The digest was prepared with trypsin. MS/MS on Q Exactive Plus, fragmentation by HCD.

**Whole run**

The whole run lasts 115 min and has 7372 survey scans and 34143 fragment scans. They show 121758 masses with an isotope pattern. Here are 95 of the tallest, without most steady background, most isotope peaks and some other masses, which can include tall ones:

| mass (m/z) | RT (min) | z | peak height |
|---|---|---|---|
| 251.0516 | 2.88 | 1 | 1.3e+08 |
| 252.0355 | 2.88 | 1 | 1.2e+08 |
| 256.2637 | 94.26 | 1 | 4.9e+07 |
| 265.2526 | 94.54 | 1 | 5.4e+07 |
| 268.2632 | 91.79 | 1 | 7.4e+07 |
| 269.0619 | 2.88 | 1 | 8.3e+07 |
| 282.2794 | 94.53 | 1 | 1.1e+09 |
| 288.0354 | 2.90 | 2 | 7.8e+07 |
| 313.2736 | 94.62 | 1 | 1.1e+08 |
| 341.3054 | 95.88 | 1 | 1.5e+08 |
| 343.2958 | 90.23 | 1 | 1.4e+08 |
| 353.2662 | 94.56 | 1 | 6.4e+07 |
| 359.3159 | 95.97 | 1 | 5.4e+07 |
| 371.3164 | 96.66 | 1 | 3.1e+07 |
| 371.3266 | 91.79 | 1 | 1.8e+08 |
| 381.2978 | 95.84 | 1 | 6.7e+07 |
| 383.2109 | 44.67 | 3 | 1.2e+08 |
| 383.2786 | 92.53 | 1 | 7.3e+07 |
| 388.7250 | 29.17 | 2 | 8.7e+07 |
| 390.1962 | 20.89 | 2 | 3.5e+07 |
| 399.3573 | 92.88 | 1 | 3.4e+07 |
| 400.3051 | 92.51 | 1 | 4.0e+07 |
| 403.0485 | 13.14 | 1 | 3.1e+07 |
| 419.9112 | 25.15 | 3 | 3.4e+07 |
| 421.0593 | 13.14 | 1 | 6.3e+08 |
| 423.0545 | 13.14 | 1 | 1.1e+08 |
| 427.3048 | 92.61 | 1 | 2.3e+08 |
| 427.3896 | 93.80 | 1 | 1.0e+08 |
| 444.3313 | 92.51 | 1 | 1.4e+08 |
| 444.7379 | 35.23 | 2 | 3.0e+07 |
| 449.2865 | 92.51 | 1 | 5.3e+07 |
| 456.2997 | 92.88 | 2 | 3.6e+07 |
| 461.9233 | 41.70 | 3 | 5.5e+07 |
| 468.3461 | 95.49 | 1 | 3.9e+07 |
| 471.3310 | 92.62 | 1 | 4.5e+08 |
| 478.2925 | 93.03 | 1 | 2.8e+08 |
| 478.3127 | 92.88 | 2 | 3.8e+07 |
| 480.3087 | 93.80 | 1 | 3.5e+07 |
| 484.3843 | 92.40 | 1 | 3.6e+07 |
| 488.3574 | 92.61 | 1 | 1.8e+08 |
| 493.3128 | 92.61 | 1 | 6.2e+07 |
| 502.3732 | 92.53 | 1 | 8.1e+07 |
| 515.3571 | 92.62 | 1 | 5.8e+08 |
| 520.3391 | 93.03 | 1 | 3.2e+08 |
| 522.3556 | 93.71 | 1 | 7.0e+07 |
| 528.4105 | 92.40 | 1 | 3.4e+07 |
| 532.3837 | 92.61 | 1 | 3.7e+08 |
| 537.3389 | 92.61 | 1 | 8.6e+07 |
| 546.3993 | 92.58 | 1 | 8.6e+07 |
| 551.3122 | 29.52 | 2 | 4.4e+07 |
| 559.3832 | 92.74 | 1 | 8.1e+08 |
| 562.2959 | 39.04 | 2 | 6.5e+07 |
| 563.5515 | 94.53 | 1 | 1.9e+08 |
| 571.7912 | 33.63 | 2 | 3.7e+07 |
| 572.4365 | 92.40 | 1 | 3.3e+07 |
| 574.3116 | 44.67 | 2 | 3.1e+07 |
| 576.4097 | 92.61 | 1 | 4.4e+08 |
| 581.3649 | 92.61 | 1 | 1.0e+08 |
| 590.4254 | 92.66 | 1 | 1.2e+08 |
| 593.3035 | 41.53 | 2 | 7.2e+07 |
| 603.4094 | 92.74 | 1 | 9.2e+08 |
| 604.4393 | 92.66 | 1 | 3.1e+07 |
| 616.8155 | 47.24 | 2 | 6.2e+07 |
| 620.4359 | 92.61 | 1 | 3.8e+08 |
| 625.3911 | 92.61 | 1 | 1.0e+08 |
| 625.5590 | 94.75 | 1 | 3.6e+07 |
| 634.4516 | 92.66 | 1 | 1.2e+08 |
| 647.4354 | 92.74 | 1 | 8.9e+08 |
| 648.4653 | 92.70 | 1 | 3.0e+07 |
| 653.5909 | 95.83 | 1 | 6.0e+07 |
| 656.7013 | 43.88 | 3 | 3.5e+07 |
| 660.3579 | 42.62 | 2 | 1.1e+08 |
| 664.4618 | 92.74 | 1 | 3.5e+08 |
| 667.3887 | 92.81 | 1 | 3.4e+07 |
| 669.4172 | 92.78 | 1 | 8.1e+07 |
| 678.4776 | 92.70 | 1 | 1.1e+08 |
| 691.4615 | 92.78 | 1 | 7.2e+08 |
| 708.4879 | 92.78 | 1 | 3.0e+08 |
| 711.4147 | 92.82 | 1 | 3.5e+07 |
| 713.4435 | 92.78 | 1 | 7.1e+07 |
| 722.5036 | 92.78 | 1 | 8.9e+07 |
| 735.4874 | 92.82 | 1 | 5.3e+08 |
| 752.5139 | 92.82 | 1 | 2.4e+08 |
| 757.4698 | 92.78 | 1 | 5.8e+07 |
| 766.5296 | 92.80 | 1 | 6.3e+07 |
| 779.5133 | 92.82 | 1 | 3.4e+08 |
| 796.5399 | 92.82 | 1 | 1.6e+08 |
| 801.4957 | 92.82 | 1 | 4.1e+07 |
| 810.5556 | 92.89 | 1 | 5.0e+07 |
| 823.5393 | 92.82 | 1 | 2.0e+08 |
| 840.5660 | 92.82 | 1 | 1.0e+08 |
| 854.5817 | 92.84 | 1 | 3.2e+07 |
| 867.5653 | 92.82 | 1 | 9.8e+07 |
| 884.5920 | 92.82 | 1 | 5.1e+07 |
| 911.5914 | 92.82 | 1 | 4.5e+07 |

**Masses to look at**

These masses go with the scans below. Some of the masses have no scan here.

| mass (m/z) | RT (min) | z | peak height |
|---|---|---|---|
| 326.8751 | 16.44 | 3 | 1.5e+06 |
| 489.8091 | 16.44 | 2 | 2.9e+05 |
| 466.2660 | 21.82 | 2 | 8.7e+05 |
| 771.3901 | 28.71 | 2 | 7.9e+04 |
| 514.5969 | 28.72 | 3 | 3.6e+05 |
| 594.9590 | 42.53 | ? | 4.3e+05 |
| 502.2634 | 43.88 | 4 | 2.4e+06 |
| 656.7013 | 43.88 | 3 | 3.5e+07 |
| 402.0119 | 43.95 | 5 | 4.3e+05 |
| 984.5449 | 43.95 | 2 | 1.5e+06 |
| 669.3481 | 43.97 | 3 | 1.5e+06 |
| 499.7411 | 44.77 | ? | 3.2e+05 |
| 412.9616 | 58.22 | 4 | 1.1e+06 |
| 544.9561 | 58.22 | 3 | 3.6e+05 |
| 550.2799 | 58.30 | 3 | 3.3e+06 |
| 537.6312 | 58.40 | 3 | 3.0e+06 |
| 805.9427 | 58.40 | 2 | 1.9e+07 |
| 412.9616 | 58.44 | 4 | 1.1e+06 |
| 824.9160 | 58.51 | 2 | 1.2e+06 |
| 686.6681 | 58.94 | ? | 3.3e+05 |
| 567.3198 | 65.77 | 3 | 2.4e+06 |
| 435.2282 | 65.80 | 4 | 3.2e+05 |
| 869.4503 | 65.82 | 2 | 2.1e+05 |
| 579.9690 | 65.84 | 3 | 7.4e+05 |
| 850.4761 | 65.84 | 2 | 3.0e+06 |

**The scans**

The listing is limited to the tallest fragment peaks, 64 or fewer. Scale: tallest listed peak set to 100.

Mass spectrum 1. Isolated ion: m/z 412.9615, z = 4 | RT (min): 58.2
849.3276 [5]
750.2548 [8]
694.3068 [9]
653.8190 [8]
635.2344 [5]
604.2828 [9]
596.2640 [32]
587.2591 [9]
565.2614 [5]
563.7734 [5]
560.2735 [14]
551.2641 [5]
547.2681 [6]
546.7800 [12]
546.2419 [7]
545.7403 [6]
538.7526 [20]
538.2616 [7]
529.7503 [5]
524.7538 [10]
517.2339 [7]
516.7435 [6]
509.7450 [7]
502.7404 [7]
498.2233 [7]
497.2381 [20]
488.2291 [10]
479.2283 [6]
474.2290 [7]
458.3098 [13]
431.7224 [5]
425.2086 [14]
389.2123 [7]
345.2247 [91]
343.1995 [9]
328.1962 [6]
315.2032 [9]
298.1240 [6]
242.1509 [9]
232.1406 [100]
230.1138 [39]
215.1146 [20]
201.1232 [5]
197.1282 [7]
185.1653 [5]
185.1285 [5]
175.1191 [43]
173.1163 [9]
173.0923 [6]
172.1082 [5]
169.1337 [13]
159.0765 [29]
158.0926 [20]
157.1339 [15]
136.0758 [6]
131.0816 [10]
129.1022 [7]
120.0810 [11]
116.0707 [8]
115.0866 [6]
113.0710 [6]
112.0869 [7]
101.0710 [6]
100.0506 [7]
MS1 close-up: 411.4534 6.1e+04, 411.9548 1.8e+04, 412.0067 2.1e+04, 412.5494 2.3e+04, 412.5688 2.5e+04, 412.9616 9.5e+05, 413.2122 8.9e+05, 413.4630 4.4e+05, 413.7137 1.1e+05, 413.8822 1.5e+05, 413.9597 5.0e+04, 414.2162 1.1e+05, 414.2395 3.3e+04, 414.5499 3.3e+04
Candidate: TGAIVDVPVGDELLGR, carrying a calcium ion in place of two protons (+37.947 Da) at an undetermined site [0.90]
Fragment ions: 175.1191 = y1 +R; 232.1406 = y2 +G; 345.2247 = y3 +L; 173.1163 = y3^2; 458.3098 = y4 +L; 604.2828 = y11^2; 653.8190 = y12^2 +V; 159.0765 = b2 +TG; 230.1138 = b3 +A; 343.1995 = b4 +I; 694.3068 = b7 +VD[Cation:Ca]V; 158.0926 = y1-NH3; 215.1146 = y2-NH3; 328.1962 = y3-NH3; 131.0816 = a2; 315.2032 = a4; 157.1339 = internal AI-CO; 169.1337 = internal VP-CO; 185.1285 = internal AI; 197.1282 = internal VP; 242.1509 = internal GAI; 498.2233 = internal PVGDE; 112.0869 = imm R-NH3

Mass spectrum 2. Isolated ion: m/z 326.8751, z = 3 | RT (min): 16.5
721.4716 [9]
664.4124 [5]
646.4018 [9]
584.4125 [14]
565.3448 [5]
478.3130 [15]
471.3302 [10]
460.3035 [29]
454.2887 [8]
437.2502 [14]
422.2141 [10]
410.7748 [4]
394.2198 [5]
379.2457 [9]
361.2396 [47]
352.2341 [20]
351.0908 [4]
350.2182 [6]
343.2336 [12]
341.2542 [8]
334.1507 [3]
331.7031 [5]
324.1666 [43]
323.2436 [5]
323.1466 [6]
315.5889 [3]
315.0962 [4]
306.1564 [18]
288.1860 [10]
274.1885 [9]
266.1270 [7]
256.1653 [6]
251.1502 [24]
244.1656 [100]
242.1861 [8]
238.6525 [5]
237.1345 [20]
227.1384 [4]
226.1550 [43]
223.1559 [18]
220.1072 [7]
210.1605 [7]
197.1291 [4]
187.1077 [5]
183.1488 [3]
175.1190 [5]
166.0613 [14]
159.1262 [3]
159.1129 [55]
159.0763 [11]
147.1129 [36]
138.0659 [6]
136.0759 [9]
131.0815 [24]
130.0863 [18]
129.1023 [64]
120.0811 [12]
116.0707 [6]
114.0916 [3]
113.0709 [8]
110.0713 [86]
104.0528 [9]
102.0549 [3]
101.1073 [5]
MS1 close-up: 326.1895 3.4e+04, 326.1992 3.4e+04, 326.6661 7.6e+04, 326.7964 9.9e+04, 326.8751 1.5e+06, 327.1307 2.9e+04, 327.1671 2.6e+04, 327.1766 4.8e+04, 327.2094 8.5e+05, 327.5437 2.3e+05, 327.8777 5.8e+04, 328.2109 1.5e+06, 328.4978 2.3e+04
Candidate: ASVHIKVPK [0.99]
Fragment ions: 147.1129 = y1 +K; 244.1656 = y2 +P; 343.2336 = y3 +V; 471.3302 = y4 +K; 584.4125 = y5 +I; 721.4716 = y6 +H; 361.2396 = y6^2; 410.7748 = y7^2 +V; 454.2887 = y8^2 +S; 159.0763 = b2 +AS; 129.1023 = y1-H2O; 130.0863 = y1-NH3; 226.1550 = y2-H2O; 227.1384 = y2-NH3; 131.0815 = a2; 306.1564 = internal SVH-H2O; 324.1666 = internal SVH; 341.2542 = internal IKV; 350.2182 = internal VHI; 379.2457 = internal HIK; 437.2502 = internal SVHI; 478.3130 = internal VHIK; 101.1073 = imm K; 110.0713 = imm H

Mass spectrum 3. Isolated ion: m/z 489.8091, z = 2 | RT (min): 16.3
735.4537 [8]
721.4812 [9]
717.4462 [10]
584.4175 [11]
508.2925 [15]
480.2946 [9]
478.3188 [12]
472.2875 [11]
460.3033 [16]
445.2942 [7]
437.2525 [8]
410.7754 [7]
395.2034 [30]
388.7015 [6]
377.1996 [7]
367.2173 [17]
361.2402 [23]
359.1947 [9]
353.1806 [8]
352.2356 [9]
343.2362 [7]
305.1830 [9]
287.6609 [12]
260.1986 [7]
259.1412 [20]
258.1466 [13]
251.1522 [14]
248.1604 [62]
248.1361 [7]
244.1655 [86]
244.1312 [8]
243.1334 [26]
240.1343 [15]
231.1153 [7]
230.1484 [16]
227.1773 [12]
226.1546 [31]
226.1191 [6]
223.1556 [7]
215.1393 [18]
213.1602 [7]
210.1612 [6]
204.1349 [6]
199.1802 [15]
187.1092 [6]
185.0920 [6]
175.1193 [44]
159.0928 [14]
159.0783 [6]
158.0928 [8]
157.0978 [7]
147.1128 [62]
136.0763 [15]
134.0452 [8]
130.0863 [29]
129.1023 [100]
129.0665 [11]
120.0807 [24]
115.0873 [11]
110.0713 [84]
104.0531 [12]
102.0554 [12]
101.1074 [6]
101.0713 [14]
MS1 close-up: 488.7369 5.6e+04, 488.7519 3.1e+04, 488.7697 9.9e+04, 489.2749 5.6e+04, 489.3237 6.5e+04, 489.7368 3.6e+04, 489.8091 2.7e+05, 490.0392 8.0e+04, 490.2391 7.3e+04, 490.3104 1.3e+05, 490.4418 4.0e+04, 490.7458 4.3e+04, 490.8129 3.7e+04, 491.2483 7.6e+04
The same neutral mass as scan 2, in a different charge state and at about the same time. Recurring here: that scan's b2, y1, y2, y3, y5, y6, y6^2 and y7^2.
Candidate: ASVHIKVPK [0.99]
Fragment ions: 147.1128 = y1 +K; 244.1655 = y2 +P; 343.2362 = y3 +V; 584.4175 = y5 +IK; 721.4812 = y6 +H; 361.2402 = y6^2; 410.7754 = y7^2 +V; 159.0783 = b2 +AS; 258.1466 = b3 +V; 395.2034 = b4 +H; 508.2925 = b5 +I; 735.4537 = b7 +KV; 129.1023 = y1-H2O; 130.0863 = y1-NH3; 226.1546 = y2-H2O; 445.2942 = y8-H2O^2; 240.1343 = b3-H2O; 377.1996 = b4-H2O; 717.4462 = b7-H2O; 230.1484 = a3; 480.2946 = a5; 437.2525 = internal SVHI; 478.3188 = internal VHIK; 101.1074 = imm K; 110.0713 = imm H

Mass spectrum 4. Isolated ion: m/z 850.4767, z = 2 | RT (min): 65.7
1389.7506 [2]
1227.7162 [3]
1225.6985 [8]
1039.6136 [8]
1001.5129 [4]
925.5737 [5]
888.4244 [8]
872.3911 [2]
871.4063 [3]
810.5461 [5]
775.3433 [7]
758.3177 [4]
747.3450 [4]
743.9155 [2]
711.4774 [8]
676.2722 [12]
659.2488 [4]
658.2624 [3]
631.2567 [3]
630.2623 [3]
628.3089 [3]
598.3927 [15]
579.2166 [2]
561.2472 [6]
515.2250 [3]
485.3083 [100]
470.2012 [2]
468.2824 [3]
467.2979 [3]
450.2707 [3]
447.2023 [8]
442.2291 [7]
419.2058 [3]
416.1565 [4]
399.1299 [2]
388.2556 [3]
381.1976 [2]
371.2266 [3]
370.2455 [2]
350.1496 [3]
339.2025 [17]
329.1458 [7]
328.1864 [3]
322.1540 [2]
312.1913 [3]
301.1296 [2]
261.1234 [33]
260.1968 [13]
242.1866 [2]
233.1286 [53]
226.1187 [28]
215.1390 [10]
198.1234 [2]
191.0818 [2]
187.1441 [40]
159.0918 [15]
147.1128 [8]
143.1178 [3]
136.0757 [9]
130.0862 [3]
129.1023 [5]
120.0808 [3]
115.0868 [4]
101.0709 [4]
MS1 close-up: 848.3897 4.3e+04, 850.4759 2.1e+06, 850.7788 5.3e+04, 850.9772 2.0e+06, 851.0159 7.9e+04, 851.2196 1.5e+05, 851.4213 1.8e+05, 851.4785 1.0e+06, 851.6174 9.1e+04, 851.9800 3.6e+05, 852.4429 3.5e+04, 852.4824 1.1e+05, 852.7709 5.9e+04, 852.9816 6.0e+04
Candidate: TLPYWNEVIVPQIK [0.95]; or TLPYWNEVVIPQIK [0.05]
Two adjacent residues could be the other way round.
Fragment ions for the leading candidate: 147.1128 = y1 +K; 260.1968 = y2 +I; 388.2556 = y3 +Q; 485.3083 = y4 +P; 925.5737 = y8; 1039.6136 = y9 +N; 1225.6985 = y10 +W; 215.1390 = b2 +TL; 312.1913 = b3 +P; 129.1023 = y1-H2O; 130.0862 = y1-NH3; 242.1866 = y2-H2O; 370.2455 = y3-H2O; 371.2266 = y3-NH3; 467.2979 = y4-H2O; 468.2824 = y4-NH3; 187.1441 = a2; 198.1234 = internal PQ-CO; 226.1187 = internal PQ; 233.1286 = internal PY-CO; 261.1234 = internal PY; 301.1296 = internal WN; 322.1540 = internal YW-CO; 339.2025 = internal PQI; 350.1496 = internal YW; 447.2023 = internal PYW; 561.2472 = internal PYWN; 101.0709 = imm Q; 136.0757 = imm Y; 159.0918 = imm W

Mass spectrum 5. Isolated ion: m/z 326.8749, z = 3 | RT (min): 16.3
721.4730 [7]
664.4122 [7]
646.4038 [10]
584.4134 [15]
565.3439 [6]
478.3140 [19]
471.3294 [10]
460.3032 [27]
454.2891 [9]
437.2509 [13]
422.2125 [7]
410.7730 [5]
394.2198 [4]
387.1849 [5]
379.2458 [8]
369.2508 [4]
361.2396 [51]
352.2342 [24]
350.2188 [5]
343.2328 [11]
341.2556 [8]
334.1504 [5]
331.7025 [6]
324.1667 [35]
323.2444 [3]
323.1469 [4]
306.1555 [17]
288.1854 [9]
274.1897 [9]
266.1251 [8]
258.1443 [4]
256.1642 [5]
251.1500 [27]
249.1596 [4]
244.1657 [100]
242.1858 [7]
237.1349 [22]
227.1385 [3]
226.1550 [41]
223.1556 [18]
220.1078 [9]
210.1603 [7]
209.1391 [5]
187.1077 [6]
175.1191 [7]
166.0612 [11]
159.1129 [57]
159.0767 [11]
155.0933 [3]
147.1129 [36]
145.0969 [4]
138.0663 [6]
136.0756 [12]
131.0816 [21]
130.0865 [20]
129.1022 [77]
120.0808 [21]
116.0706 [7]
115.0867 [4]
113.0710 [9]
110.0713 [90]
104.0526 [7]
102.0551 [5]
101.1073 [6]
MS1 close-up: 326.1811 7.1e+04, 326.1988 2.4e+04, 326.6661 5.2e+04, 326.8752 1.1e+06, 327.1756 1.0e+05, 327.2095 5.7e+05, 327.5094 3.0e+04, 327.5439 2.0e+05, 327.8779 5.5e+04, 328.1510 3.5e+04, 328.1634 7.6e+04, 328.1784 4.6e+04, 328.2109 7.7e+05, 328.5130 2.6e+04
The same precursor as scan 2 and at about the same time. Shared peaks include scan 2's y2, y3, y4, y5, y6, y6^2, y7^2 and y8^2.
Candidate: ASVHIKVPK [0.99]
Fragment ions: 147.1129 = y1 +K; 244.1657 = y2 +P; 343.2328 = y3 +V; 471.3294 = y4 +K; 584.4134 = y5 +I; 721.4730 = y6 +H; 361.2396 = y6^2; 410.7730 = y7^2 +V; 454.2891 = y8^2 +S; 159.0767 = b2 +AS; 258.1443 = b3 +V; 129.1022 = y1-H2O; 130.0865 = y1-NH3; 226.1550 = y2-H2O; 227.1385 = y2-NH3; 131.0816 = a2; 306.1555 = internal SVH-H2O; 324.1667 = internal SVH; 341.2556 = internal IKV; 350.2188 = internal VHI; 379.2458 = internal HIK; 437.2509 = internal SVHI; 478.3140 = internal VHIK; 101.1073 = imm K; 110.0713 = imm H

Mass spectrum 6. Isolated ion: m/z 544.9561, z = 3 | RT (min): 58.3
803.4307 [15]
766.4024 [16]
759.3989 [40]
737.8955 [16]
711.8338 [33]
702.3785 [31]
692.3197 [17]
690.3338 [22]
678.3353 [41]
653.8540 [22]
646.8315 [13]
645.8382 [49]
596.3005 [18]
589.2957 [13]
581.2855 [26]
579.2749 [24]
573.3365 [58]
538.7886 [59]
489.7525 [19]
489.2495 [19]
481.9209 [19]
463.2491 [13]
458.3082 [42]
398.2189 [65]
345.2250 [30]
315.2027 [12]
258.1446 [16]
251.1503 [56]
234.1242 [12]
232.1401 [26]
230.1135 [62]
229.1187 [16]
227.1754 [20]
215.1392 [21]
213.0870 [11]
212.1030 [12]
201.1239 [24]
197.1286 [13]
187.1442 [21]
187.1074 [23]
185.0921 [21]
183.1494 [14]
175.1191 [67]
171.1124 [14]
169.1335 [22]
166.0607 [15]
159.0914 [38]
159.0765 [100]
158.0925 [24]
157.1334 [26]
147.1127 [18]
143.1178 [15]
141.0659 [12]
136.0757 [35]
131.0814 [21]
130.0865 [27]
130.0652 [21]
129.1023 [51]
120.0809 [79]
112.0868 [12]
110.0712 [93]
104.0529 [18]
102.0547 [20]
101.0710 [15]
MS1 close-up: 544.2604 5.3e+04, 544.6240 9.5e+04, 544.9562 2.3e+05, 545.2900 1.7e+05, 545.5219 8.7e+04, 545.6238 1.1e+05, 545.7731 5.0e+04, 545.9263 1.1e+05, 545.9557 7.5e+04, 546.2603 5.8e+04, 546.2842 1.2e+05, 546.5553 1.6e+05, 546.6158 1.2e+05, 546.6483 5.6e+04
Relative to scan 1, the neutral mass is about 15.97 Da lighter. The peaks in common include scan 1's b2, b3, y1, y2, y3 and y4. Shifted by that mass, divided by the ion's charge: that scan's y11^2 to 596.3005, y12^2 to 645.8382.
Candidate: TGAIVDVPVGDELLGR and a sodium ion in place of a proton (+21.982 Da), position not fixed by the fragments [0.90]
Fragment ions: 175.1191 = y1 +R; 232.1401 = y2 +G; 345.2250 = y3 +L; 458.3082 = y4 +L; 702.3785 = y6 +DE; 759.3989 = y7 +G; 596.3005 = y11^2; 645.8382 = y12^2 +V; 737.8955 = y14^2 +AI; 766.4024 = y15^2 +G; 159.0765 = b2 +TG; 230.1135 = b3 +A; 579.2749 = b6 +IVD[Cation:Na]; 158.0925 = y1-NH3; 141.0659 = b2-H2O; 212.1030 = b3-H2O; 131.0814 = a2; 102.0547 = imm E; 112.0868 = imm R-NH3

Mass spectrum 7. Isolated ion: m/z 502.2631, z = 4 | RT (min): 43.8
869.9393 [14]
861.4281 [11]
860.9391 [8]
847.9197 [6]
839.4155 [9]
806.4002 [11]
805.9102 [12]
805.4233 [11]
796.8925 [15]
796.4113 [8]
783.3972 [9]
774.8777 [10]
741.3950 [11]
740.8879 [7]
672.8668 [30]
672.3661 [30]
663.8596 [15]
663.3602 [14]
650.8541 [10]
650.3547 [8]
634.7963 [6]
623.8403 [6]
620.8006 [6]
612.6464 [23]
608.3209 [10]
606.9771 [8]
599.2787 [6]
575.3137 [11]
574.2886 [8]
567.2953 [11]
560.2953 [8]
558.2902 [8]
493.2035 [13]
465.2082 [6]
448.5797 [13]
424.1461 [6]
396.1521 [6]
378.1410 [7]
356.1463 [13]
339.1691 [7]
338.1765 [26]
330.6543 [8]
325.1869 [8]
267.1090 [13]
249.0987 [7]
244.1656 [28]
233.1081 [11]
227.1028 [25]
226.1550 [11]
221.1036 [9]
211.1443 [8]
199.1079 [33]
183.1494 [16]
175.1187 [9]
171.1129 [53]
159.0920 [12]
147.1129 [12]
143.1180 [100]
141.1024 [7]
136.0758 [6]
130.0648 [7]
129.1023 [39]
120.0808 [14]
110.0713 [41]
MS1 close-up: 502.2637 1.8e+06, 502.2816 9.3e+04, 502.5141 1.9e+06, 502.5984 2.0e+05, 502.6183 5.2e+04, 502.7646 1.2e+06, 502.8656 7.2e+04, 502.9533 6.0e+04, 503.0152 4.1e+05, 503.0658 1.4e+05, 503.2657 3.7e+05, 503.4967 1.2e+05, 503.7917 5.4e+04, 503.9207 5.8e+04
Candidate: not identified

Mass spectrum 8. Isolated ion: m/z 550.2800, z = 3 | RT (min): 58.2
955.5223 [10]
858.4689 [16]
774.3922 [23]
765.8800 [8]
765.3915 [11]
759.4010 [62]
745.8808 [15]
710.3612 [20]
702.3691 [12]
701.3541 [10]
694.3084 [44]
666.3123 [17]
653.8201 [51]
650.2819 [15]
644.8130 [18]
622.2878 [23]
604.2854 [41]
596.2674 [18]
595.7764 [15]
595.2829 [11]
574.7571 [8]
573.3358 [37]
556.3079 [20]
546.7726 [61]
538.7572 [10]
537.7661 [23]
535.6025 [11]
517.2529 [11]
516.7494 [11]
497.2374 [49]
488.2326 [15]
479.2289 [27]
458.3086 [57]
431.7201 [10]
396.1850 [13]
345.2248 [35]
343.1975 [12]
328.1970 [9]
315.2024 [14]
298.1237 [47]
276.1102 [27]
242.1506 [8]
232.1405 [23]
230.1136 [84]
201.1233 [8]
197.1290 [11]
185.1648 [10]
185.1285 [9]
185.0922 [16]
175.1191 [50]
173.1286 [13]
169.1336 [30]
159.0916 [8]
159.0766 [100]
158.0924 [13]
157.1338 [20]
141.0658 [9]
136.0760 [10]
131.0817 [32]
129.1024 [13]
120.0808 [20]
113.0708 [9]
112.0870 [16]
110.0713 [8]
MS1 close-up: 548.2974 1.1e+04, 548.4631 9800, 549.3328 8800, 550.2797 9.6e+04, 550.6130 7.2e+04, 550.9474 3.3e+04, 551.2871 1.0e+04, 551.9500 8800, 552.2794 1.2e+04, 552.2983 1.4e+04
Same neutral mass as scan 1, at another charge and at about the same time. Shared peaks include scan 1's b4, b7, y1, y2, y3, y4, y11^2 and y12^2.
Candidate: TGAIVDVPVGDELLGR, carrying a calcium ion in place of two protons (+37.947 Da) at an undetermined site [0.85]
Fragment ions: 175.1191 = y1 +R; 232.1405 = y2 +G; 345.2248 = y3 +L; 458.3086 = y4 +L; 759.4010 = y7 +GDE; 858.4689 = y8 +V; 955.5223 = y9 +P; 604.2854 = y11^2 +D[Cation:Ca]V; 653.8201 = y12^2 +V; 710.3612 = y13^2 +I; 745.8808 = y14^2 +A; 774.3922 = y15^2 +G; 159.0766 = b2 +TG; 230.1136 = b3 +A; 343.1975 = b4 +I; 694.3084 = b7 +VD[Cation:Ca]V; 158.0924 = y1-NH3; 328.1970 = y3-NH3; 595.2829 = y11-H2O^2; 595.7764 = y11-NH3^2; 644.8130 = y12-H2O^2; 701.3541 = y13-H2O^2; 765.3915 = y15-H2O^2; 765.8800 = y15-NH3^2; 141.0658 = b2-H2O; 131.0817 = a2; 315.2024 = a4; 666.3123 = a7; 157.1338 = internal AI-CO; 169.1336 = internal VP-CO; 185.1285 = internal AI; 197.1290 = internal VP; 242.1506 = internal GAI; 112.0870 = imm R-NH3

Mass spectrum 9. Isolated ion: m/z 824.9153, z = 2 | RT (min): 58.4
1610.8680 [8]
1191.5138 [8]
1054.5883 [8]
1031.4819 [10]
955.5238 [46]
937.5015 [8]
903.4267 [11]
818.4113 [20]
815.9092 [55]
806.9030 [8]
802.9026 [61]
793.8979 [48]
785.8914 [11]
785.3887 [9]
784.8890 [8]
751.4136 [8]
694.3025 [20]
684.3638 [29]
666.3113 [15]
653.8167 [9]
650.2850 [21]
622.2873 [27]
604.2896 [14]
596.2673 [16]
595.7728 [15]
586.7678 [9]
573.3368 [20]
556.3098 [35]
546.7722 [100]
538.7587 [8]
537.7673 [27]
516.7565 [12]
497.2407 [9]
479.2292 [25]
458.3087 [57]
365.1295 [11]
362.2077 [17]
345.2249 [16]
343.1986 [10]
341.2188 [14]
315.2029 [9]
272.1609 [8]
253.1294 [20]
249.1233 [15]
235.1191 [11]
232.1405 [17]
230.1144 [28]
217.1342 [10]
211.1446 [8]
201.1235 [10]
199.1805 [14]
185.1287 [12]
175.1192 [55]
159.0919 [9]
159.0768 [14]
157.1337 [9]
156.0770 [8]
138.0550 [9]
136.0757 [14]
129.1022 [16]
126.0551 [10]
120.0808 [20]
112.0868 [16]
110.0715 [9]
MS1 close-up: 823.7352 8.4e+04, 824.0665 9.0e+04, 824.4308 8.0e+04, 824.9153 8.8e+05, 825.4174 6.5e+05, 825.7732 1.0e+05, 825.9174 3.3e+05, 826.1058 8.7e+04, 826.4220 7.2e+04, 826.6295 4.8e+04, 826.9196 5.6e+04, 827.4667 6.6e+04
The same neutral mass as scan 1, at another charge and at about the same time. Shared peaks include scan 1's b4, b7, y1, y2, y3, y4, y11^2 and y12^2.
Candidate: TGAIVDVPVGDELLGR, carrying a calcium ion in place of two protons (+37.947 Da) at an undetermined site [0.90]
Fragment ions: 175.1192 = y1 +R; 232.1405 = y2 +G; 345.2249 = y3 +L; 458.3087 = y4 +L; 955.5238 = y9; 1054.5883 = y10 +V; 604.2896 = y11^2 +D[Cation:Ca]; 653.8167 = y12^2 +V; 159.0768 = b2 +TG; 230.1144 = b3 +A; 343.1986 = b4 +I; 694.3025 = b7 +VD[Cation:Ca]V; 1191.5138 = b12; 684.3638 = y6-H2O; 937.5015 = y9-H2O; 595.7728 = y11-NH3^2; 315.2029 = a4; 666.3113 = a7; 815.9092 = parent-H2O^2; 341.2188 = internal GAIV; 112.0868 = imm R-NH3

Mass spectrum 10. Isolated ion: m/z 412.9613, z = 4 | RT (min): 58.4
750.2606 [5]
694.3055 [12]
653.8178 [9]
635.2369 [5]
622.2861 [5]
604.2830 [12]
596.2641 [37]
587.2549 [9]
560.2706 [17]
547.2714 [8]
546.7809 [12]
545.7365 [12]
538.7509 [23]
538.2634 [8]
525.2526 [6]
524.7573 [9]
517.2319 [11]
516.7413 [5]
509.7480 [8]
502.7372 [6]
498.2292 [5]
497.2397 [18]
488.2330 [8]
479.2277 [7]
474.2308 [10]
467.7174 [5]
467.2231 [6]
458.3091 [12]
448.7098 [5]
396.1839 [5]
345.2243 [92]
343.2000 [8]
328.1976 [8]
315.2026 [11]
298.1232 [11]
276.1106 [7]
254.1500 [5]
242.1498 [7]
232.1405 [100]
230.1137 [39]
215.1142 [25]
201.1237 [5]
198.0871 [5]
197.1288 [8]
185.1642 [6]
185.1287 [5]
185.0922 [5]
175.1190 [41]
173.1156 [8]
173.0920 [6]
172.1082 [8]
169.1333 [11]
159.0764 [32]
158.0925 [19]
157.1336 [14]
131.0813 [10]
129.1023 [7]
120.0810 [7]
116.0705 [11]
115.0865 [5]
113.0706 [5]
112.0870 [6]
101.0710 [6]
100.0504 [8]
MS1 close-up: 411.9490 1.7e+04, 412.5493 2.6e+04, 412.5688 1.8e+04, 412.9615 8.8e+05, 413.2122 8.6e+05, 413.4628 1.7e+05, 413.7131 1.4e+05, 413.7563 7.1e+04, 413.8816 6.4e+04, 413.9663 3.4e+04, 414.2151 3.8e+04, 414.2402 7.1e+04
The same neutral mass and time as scan 1, whose b4, b7, y2, y3, y3^2, y4, y11^2 and y12^2 are here too. So this is probably the same peptide, though this scan can't settle it alone.
Candidate: no peptide assigned

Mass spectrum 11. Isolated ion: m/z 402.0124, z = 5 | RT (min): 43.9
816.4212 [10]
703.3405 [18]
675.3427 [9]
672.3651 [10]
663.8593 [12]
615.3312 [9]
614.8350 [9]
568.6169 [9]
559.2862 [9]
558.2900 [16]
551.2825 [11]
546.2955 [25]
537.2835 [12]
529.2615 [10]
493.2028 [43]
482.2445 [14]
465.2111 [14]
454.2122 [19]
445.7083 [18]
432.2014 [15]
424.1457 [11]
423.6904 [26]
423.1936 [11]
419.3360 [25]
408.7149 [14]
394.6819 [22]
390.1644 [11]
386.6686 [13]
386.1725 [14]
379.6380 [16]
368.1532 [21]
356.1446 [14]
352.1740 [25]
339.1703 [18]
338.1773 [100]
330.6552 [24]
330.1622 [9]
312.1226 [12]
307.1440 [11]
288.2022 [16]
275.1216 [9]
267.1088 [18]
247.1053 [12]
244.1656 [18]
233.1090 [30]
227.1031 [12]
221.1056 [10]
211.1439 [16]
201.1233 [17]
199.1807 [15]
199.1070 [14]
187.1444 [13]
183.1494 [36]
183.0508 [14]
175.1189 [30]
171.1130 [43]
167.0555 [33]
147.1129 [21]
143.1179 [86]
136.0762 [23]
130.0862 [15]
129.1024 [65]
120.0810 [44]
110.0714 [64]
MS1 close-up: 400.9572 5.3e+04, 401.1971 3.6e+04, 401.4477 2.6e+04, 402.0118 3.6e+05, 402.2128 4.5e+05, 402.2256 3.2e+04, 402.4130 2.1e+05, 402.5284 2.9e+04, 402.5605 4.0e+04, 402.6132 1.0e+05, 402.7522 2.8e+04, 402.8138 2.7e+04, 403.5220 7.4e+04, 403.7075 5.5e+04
Candidate: unassigned

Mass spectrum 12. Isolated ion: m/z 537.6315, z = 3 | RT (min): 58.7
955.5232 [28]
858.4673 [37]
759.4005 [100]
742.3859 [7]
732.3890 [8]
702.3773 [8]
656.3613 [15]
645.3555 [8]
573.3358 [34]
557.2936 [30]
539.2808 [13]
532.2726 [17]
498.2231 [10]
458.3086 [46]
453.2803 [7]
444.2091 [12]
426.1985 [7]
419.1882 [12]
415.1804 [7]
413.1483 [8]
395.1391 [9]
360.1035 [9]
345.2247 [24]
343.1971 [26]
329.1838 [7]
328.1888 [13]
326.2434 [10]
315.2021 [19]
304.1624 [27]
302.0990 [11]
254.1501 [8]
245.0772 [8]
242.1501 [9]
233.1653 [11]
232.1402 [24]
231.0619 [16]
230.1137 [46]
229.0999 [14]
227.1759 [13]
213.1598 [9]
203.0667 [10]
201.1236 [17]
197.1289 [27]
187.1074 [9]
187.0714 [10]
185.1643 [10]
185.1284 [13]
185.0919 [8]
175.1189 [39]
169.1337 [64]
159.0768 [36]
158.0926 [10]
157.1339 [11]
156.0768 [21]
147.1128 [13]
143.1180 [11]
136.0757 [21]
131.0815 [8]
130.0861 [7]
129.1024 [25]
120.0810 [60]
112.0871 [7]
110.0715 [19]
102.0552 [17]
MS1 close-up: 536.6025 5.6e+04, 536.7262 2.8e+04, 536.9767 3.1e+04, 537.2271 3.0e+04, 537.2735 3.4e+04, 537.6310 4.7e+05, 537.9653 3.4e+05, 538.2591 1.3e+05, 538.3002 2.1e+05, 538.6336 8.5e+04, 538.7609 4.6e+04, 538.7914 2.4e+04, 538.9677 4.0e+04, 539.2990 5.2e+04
Against scan 6, the neutral mass is about 21.97 Da lighter. The peaks in common include scan 6's b2, b3, y1, y2, y3, y4, y6 and y7. Shifted by that mass: that scan's b6 to 557.2936.
Candidate: TGAIVDVPVGDELLGR [0.98]
Fragment ions: 175.1189 = y1 +R; 232.1402 = y2 +G; 345.2247 = y3 +L; 458.3086 = y4 +L; 702.3773 = y6 +DE; 759.4005 = y7 +G; 858.4673 = y8 +V; 955.5232 = y9 +P; 159.0768 = b2 +TG; 230.1137 = b3 +A; 343.1971 = b4 +I; 557.2936 = b6 +VD; 656.3613 = b7 +V; 158.0926 = y1-NH3; 539.2808 = b6-H2O; 131.0815 = a2; 315.2021 = a4; 157.1339 = internal AI-CO; 169.1337 = internal VP-CO; 185.1284 = internal AI; 185.1643 = internal IV-CO; 197.1289 = internal VP; 213.1598 = internal IV; 227.1759 = internal LL; 242.1501 = internal GAI; 245.0772 = internal DE; 254.1501 = internal PVG; 302.0990 = internal GDE; 328.1888 = internal IVD; 415.1804 = internal GDEL; 498.2231 = internal PVGDE; 102.0552 = imm E; 112.0871 = imm R-NH3

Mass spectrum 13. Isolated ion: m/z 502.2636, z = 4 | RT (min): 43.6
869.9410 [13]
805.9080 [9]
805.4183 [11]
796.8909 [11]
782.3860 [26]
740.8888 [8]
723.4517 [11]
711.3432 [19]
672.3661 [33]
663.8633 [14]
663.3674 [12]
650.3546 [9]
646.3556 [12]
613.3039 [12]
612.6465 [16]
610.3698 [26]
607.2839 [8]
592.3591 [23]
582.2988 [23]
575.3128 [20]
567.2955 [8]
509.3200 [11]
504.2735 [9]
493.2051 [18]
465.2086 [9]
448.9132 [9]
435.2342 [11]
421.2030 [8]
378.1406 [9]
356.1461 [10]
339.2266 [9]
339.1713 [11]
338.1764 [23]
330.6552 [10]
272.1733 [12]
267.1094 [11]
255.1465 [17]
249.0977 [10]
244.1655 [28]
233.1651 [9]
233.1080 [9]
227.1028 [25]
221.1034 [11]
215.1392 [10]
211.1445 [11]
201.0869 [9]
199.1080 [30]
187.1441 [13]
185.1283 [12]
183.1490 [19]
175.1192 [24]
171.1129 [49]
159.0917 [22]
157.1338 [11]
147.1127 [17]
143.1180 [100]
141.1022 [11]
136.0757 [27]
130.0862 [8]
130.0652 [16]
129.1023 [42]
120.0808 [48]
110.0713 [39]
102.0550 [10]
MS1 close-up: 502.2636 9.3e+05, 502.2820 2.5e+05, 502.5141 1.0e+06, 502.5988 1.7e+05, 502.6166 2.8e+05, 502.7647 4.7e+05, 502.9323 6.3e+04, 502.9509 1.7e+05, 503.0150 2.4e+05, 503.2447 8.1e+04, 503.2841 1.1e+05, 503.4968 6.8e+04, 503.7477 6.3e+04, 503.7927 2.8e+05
Candidate: VAPEEHPILLTEAPLNPK + a calcium ion in place of two protons (+37.947 Da) (site open) [0.40]
Fragment ions: 147.1127 = y1 +K; 244.1655 = y2 +P; 567.2955 = y10^2; 672.3661 = y12^2 +PI; 740.8888 = y13^2 +H; 805.4183 = y14^2 +E; 869.9410 = y15^2 +E; 612.6465 = y16^3 +P; 171.1129 = b2 +VA; 129.1023 = y1-H2O; 130.0862 = y1-NH3; 663.3674 = y12-H2O^2; 143.1180 = a2; 356.1461 = internal PEE; 493.2051 = internal PEEH; 102.0550 = imm E; 110.0713 = imm H; 663.8633 = y12-H2O^2+i

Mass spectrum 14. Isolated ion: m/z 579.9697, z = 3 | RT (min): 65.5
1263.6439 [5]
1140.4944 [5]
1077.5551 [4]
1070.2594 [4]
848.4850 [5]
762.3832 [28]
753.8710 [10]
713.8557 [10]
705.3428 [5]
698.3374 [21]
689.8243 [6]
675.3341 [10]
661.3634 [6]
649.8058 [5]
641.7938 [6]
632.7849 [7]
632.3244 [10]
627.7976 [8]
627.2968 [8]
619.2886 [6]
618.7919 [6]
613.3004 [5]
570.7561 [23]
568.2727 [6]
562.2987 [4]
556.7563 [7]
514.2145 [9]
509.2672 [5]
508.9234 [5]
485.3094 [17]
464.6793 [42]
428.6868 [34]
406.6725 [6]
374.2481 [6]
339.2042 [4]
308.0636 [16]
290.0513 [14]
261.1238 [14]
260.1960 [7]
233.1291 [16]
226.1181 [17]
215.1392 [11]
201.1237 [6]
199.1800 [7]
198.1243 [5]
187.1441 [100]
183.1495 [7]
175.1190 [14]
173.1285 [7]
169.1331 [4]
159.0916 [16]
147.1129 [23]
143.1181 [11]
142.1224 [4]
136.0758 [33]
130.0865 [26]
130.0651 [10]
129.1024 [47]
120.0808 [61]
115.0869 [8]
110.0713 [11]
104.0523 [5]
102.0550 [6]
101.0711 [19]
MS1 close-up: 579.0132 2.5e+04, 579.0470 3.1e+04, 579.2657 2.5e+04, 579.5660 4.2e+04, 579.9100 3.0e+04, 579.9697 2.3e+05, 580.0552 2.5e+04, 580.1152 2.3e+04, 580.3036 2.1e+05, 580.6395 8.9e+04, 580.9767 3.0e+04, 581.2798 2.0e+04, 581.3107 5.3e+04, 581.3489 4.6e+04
Relative to scan 4, this peptide measures about 37.95 Da heavier. The peaks in common include scan 4's b2, y1, y2 and y4. Shifted by that mass: scan 4's y9 to 1077.5551, y10 to 1263.6439.
Candidate: TLPYWNEVIVPQIK and a calcium ion in place of two protons (+37.947 Da), position not fixed by the fragments [0.90]
Fragment ions: 147.1129 = y1 +K; 260.1960 = y2 +I; 485.3094 = y4 +PQ; 1077.5551 = y9; 1263.6439 = y10 +W; 632.3244 = y10^2; 713.8557 = y11^2 +Y; 762.3832 = y12^2 +P; 215.1392 = b2 +TL; 129.1024 = y1-H2O; 130.0865 = y1-NH3; 705.3428 = y11-NH3^2; 753.8710 = y12-NH3^2; 187.1441 = a2; 339.2042 = internal PQI; 101.0711 = imm Q; 136.0758 = imm Y; 159.0916 = imm W

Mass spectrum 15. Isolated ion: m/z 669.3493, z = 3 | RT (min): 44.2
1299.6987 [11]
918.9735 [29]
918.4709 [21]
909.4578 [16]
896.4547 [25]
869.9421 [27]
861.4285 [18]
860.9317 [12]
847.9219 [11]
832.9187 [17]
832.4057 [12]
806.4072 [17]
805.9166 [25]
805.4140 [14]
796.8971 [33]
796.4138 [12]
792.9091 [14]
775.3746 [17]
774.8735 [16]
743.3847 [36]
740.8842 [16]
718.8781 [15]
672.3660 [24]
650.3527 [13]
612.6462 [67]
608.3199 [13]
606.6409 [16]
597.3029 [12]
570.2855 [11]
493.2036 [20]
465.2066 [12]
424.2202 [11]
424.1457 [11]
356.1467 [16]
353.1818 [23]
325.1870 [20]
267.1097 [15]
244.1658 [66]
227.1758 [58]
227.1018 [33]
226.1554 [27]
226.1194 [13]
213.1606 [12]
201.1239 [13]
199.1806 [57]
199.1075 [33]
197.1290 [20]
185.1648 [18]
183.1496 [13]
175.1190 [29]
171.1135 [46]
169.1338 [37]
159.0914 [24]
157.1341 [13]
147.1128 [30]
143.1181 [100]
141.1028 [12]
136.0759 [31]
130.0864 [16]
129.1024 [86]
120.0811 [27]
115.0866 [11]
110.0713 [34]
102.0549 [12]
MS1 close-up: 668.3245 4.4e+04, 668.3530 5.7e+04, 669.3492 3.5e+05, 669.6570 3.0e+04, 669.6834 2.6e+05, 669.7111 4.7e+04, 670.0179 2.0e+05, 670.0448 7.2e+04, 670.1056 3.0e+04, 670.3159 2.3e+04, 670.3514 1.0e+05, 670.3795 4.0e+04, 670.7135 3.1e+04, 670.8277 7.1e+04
Candidate: VAPEEHPILLTEAPLNPK plus a calcium ion in place of two protons (+37.947 Da), site not determined [0.40]
Fragment ions: 147.1128 = y1 +K; 244.1658 = y2 +P; 672.3660 = y12^2; 740.8842 = y13^2 +H; 805.4140 = y14^2 +E; 869.9421 = y15^2 +E; 918.4709 = y16^2 +P; 612.6462 = y16^3; 171.1135 = b2 +VA; 129.1024 = y1-H2O; 130.0864 = y1-NH3; 226.1554 = y2-H2O; 796.4138 = y14-H2O^2; 796.8971 = y14-NH3^2; 860.9317 = y15-H2O^2; 861.4285 = y15-NH3^2; 909.4578 = y16-H2O^2; 143.1181 = a2; 325.1870 = internal PLN; 356.1467 = internal PEE; 493.2036 = internal PEEH; 102.0549 = imm E; 110.0713 = imm H; 805.9166 = y14^2+i; 918.9735 = y16^2+i

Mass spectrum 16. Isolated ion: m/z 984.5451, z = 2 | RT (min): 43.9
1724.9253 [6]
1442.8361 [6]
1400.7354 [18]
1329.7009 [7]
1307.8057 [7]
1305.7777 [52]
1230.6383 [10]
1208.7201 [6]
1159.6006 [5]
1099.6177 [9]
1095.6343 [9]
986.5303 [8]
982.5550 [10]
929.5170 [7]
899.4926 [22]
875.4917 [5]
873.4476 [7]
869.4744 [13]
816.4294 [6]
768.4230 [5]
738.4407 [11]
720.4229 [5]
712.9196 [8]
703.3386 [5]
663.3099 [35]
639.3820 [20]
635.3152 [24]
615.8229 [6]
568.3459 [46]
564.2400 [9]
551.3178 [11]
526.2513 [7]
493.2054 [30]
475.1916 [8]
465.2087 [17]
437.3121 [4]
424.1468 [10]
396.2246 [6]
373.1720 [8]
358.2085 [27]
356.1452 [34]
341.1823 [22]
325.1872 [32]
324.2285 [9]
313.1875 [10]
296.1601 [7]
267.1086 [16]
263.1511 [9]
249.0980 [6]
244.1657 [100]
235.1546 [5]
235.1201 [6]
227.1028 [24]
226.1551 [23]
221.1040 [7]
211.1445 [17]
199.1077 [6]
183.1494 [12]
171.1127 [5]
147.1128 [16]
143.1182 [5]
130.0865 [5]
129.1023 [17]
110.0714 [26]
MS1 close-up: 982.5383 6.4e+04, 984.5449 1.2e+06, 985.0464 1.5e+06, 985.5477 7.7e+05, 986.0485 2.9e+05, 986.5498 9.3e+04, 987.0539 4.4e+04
Candidate: VAPEEHPILLTEAPLNPK [0.99]
Fragment ions: 147.1128 = y1 +K; 244.1657 = y2 +P; 358.2085 = y3 +N; 568.3459 = y5 +PL; 639.3820 = y6 +A; 768.4230 = y7 +E; 869.4744 = y8 +T; 982.5550 = y9 +L; 1095.6343 = y10 +L; 1208.7201 = y11 +I; 1305.7777 = y12 +P; 1442.8361 = y13 +H; 899.4926 = y16^2 +PEE; 171.1127 = b2 +VA; 526.2513 = b5 +PEE; 663.3099 = b6 +H; 873.4476 = b8 +PI; 986.5303 = b9 +L; 1099.6177 = b10 +L; 1329.7009 = b12 +TE; 1400.7354 = b13 +A; 1724.9253 = b16 +PLN; 129.1023 = y1-H2O; 130.0865 = y1-NH3; 226.1551 = y2-H2O; 341.1823 = y3-NH3; 551.3178 = y5-NH3; 712.9196 = y13-H2O^2; 143.1182 = a2; 635.3152 = a6; 183.1494 = internal PI-CO; 199.1077 = internal PE-CO; 211.1445 = internal PI; 227.1028 = internal PE; 235.1201 = internal HP; 249.0980 = internal EH-H2O; 267.1086 = internal EH; 324.2285 = internal PIL; 325.1872 = internal PLN; 356.1452 = internal PEE; 396.2246 = internal APLN; 437.3121 = internal PILL; 493.2054 = internal PEEH; 703.3386 = internal PEEHPI; 110.0714 = imm H

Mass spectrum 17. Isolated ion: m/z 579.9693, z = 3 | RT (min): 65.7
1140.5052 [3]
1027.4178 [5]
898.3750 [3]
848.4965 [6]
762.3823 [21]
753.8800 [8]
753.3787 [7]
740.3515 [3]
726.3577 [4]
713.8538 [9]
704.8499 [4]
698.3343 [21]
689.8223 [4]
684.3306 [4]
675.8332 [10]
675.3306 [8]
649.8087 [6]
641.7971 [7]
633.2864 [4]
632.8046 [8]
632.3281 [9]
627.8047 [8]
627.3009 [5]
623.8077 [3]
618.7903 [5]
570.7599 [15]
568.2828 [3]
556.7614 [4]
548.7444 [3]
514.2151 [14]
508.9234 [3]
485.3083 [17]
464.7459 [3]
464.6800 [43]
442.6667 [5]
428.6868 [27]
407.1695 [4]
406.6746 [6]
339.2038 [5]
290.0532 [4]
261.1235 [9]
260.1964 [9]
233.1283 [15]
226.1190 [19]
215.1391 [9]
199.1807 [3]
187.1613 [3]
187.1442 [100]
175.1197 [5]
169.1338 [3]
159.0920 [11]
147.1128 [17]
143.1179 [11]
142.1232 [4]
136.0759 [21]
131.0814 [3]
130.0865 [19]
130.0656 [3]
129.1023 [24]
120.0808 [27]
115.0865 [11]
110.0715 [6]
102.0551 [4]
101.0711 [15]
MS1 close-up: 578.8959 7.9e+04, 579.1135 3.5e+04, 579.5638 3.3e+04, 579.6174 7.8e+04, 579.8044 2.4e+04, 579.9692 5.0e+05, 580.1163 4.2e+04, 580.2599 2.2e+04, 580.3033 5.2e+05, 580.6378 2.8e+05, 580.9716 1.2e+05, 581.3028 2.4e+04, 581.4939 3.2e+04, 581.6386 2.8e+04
Candidate: TLPYWNEVIVPQIK with a calcium ion in place of two protons (+37.947 Da) (unlocalised) [0.40]
Fragment ions: 147.1128 = y1 +K; 260.1964 = y2 +I; 485.3083 = y4 +PQ; 632.3281 = y10^2; 713.8538 = y11^2 +Y; 762.3823 = y12^2 +P; 215.1391 = b2 +TL; 129.1023 = y1-H2O; 130.0865 = y1-NH3; 623.8077 = y10-NH3^2; 704.8499 = y11-H2O^2; 753.3787 = y12-H2O^2; 187.1442 = a2; 339.2038 = internal PQI; 101.0711 = imm Q; 136.0759 = imm Y; 159.0920 = imm W; 753.8800 = y12-H2O^2+i

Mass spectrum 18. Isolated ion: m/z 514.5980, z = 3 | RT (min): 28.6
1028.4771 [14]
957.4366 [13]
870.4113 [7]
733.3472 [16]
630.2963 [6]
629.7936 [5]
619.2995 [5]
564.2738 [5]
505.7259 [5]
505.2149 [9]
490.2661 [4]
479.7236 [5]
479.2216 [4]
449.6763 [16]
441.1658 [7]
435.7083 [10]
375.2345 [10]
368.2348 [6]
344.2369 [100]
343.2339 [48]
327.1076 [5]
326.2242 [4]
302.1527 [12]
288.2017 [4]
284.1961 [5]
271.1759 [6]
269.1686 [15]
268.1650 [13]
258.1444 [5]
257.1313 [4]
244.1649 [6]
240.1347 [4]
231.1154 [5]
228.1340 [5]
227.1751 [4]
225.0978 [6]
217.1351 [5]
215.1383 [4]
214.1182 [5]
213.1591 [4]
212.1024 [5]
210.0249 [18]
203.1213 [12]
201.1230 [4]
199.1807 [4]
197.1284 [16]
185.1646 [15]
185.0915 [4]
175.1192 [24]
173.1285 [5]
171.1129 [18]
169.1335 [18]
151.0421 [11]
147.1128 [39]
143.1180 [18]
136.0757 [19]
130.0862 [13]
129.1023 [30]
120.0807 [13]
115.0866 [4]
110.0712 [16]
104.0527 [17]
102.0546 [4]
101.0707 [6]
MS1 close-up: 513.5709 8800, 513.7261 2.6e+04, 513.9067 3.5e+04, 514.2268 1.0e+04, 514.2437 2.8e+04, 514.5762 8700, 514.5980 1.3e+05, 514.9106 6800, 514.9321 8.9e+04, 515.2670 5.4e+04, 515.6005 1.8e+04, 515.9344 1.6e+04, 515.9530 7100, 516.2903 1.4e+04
Candidate: IGIMVASHNEDTVR [0.99]
Fragment ions: 175.1192 = y1 +R; 375.2345 = y3 +TV; 490.2661 = y4 +D; 619.2995 = y5 +E; 733.3472 = y6 +N; 870.4113 = y7 +H; 435.7083 = y7^2; 957.4366 = y8 +S; 479.2216 = y8^2; 1028.4771 = y9 +A; 564.2738 = y10^2 +V; 629.7936 = y11^2 +M; 171.1129 = b2 +IG; 284.1961 = b3 +I; 143.1180 = a2; 240.1347 = internal VAS-H2O; 258.1444 = internal VAS; 302.1527 = internal GIM; 102.0546 = imm E; 104.0527 = imm M; 110.0712 = imm H; 479.7236 = y8^2+i; 630.2963 = y11^2+i

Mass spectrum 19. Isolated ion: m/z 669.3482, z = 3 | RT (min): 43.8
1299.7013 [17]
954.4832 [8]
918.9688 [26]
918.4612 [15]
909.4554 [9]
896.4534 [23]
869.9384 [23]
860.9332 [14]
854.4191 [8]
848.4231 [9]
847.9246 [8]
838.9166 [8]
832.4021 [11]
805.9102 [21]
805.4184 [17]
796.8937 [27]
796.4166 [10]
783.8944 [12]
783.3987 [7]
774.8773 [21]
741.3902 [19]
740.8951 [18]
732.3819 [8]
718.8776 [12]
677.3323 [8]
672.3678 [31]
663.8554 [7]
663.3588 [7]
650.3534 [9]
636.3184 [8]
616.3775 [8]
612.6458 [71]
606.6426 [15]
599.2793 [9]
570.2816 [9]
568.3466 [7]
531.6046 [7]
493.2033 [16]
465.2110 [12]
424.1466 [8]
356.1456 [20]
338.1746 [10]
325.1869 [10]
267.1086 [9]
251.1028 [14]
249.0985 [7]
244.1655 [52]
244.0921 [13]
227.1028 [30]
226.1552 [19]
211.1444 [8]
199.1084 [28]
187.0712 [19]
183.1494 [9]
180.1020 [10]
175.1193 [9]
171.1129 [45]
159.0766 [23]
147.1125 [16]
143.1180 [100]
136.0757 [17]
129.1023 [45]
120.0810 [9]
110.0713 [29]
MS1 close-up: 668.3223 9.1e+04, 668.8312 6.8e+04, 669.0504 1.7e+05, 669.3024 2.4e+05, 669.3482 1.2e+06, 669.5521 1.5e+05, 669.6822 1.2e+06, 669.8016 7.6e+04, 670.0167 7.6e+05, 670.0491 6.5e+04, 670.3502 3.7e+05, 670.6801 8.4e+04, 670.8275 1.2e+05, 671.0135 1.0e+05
Candidate: VAPEEHPILLTEAPLNPK, carrying a calcium ion in place of two protons (+37.947 Da) at an undetermined site [0.40]
Fragment ions: 147.1125 = y1 +K; 244.1655 = y2 +P; 568.3466 = y5 +PLN; 672.3678 = y12^2; 740.8951 = y13^2 +H; 805.4184 = y14^2 +E; 869.9384 = y15^2 +E; 918.4612 = y16^2 +P; 612.6458 = y16^3; 171.1129 = b2 +VA; 129.1023 = y1-H2O; 226.1552 = y2-H2O; 663.3588 = y12-H2O^2; 663.8554 = y12-NH3^2; 732.3819 = y13-NH3^2; 796.4166 = y14-H2O^2; 860.9332 = y15-H2O^2; 909.4554 = y16-H2O^2; 143.1180 = a2; 325.1869 = internal PLN; 356.1456 = internal PEE; 493.2033 = internal PEEH; 110.0713 = imm H; 741.3902 = y13^2+i; 918.9688 = y16^2+i

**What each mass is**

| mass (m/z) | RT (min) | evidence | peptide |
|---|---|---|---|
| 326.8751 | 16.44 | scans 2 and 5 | ASVHIKVPK |
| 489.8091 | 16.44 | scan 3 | ASVHIKVPK |
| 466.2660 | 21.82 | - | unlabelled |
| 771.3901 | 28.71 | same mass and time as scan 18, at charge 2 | IGIMVASHNEDTVR |
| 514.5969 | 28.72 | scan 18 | IGIMVASHNEDTVR |
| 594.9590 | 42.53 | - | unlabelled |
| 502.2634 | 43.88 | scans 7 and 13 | VAPEEHPILLTEAPLNPK plus a calcium ion in place of two protons (+37.947 Da), site not determined (only a guess) |
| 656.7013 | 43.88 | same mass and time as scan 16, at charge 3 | VAPEEHPILLTEAPLNPK |
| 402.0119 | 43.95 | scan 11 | unlabelled |
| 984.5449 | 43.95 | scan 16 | VAPEEHPILLTEAPLNPK |
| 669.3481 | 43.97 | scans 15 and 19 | VAPEEHPILLTEAPLNPK + a calcium ion in place of two protons (+37.947 Da) (site open) (only a guess) |
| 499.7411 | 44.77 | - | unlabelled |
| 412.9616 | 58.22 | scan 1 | TGAIVDVPVGDELLGR and a calcium ion in place of two protons (+37.947 Da), position not fixed by the fragments |
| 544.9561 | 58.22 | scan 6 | TGAIVDVPVGDELLGR, carrying a sodium ion in place of a proton (+21.982 Da) at an undetermined site |
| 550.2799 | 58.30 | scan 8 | TGAIVDVPVGDELLGR with a calcium ion in place of two protons (+37.947 Da) (unlocalised) |
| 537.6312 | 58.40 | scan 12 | TGAIVDVPVGDELLGR |
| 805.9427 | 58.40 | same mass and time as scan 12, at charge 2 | TGAIVDVPVGDELLGR |
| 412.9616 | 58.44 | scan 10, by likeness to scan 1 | TGAIVDVPVGDELLGR with a calcium ion in place of two protons (+37.947 Da); the site is not settled |
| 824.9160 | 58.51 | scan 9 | TGAIVDVPVGDELLGR, carrying a calcium ion in place of two protons (+37.947 Da) at an undetermined site |
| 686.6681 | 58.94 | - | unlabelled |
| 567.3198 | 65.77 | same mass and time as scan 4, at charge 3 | TLPYWNEVIVPQIK |
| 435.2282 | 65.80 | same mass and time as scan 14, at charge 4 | TLPYWNEVIVPQIK + a calcium ion in place of two protons (+37.947 Da) (site open) |
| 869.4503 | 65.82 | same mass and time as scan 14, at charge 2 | TLPYWNEVIVPQIK with a calcium ion in place of two protons (+37.947 Da); the site is not settled |
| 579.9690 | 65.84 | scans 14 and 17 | TLPYWNEVIVPQIK, carrying a calcium ion in place of two protons (+37.947 Da) at an undetermined site |
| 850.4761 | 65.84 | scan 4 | TLPYWNEVIVPQIK |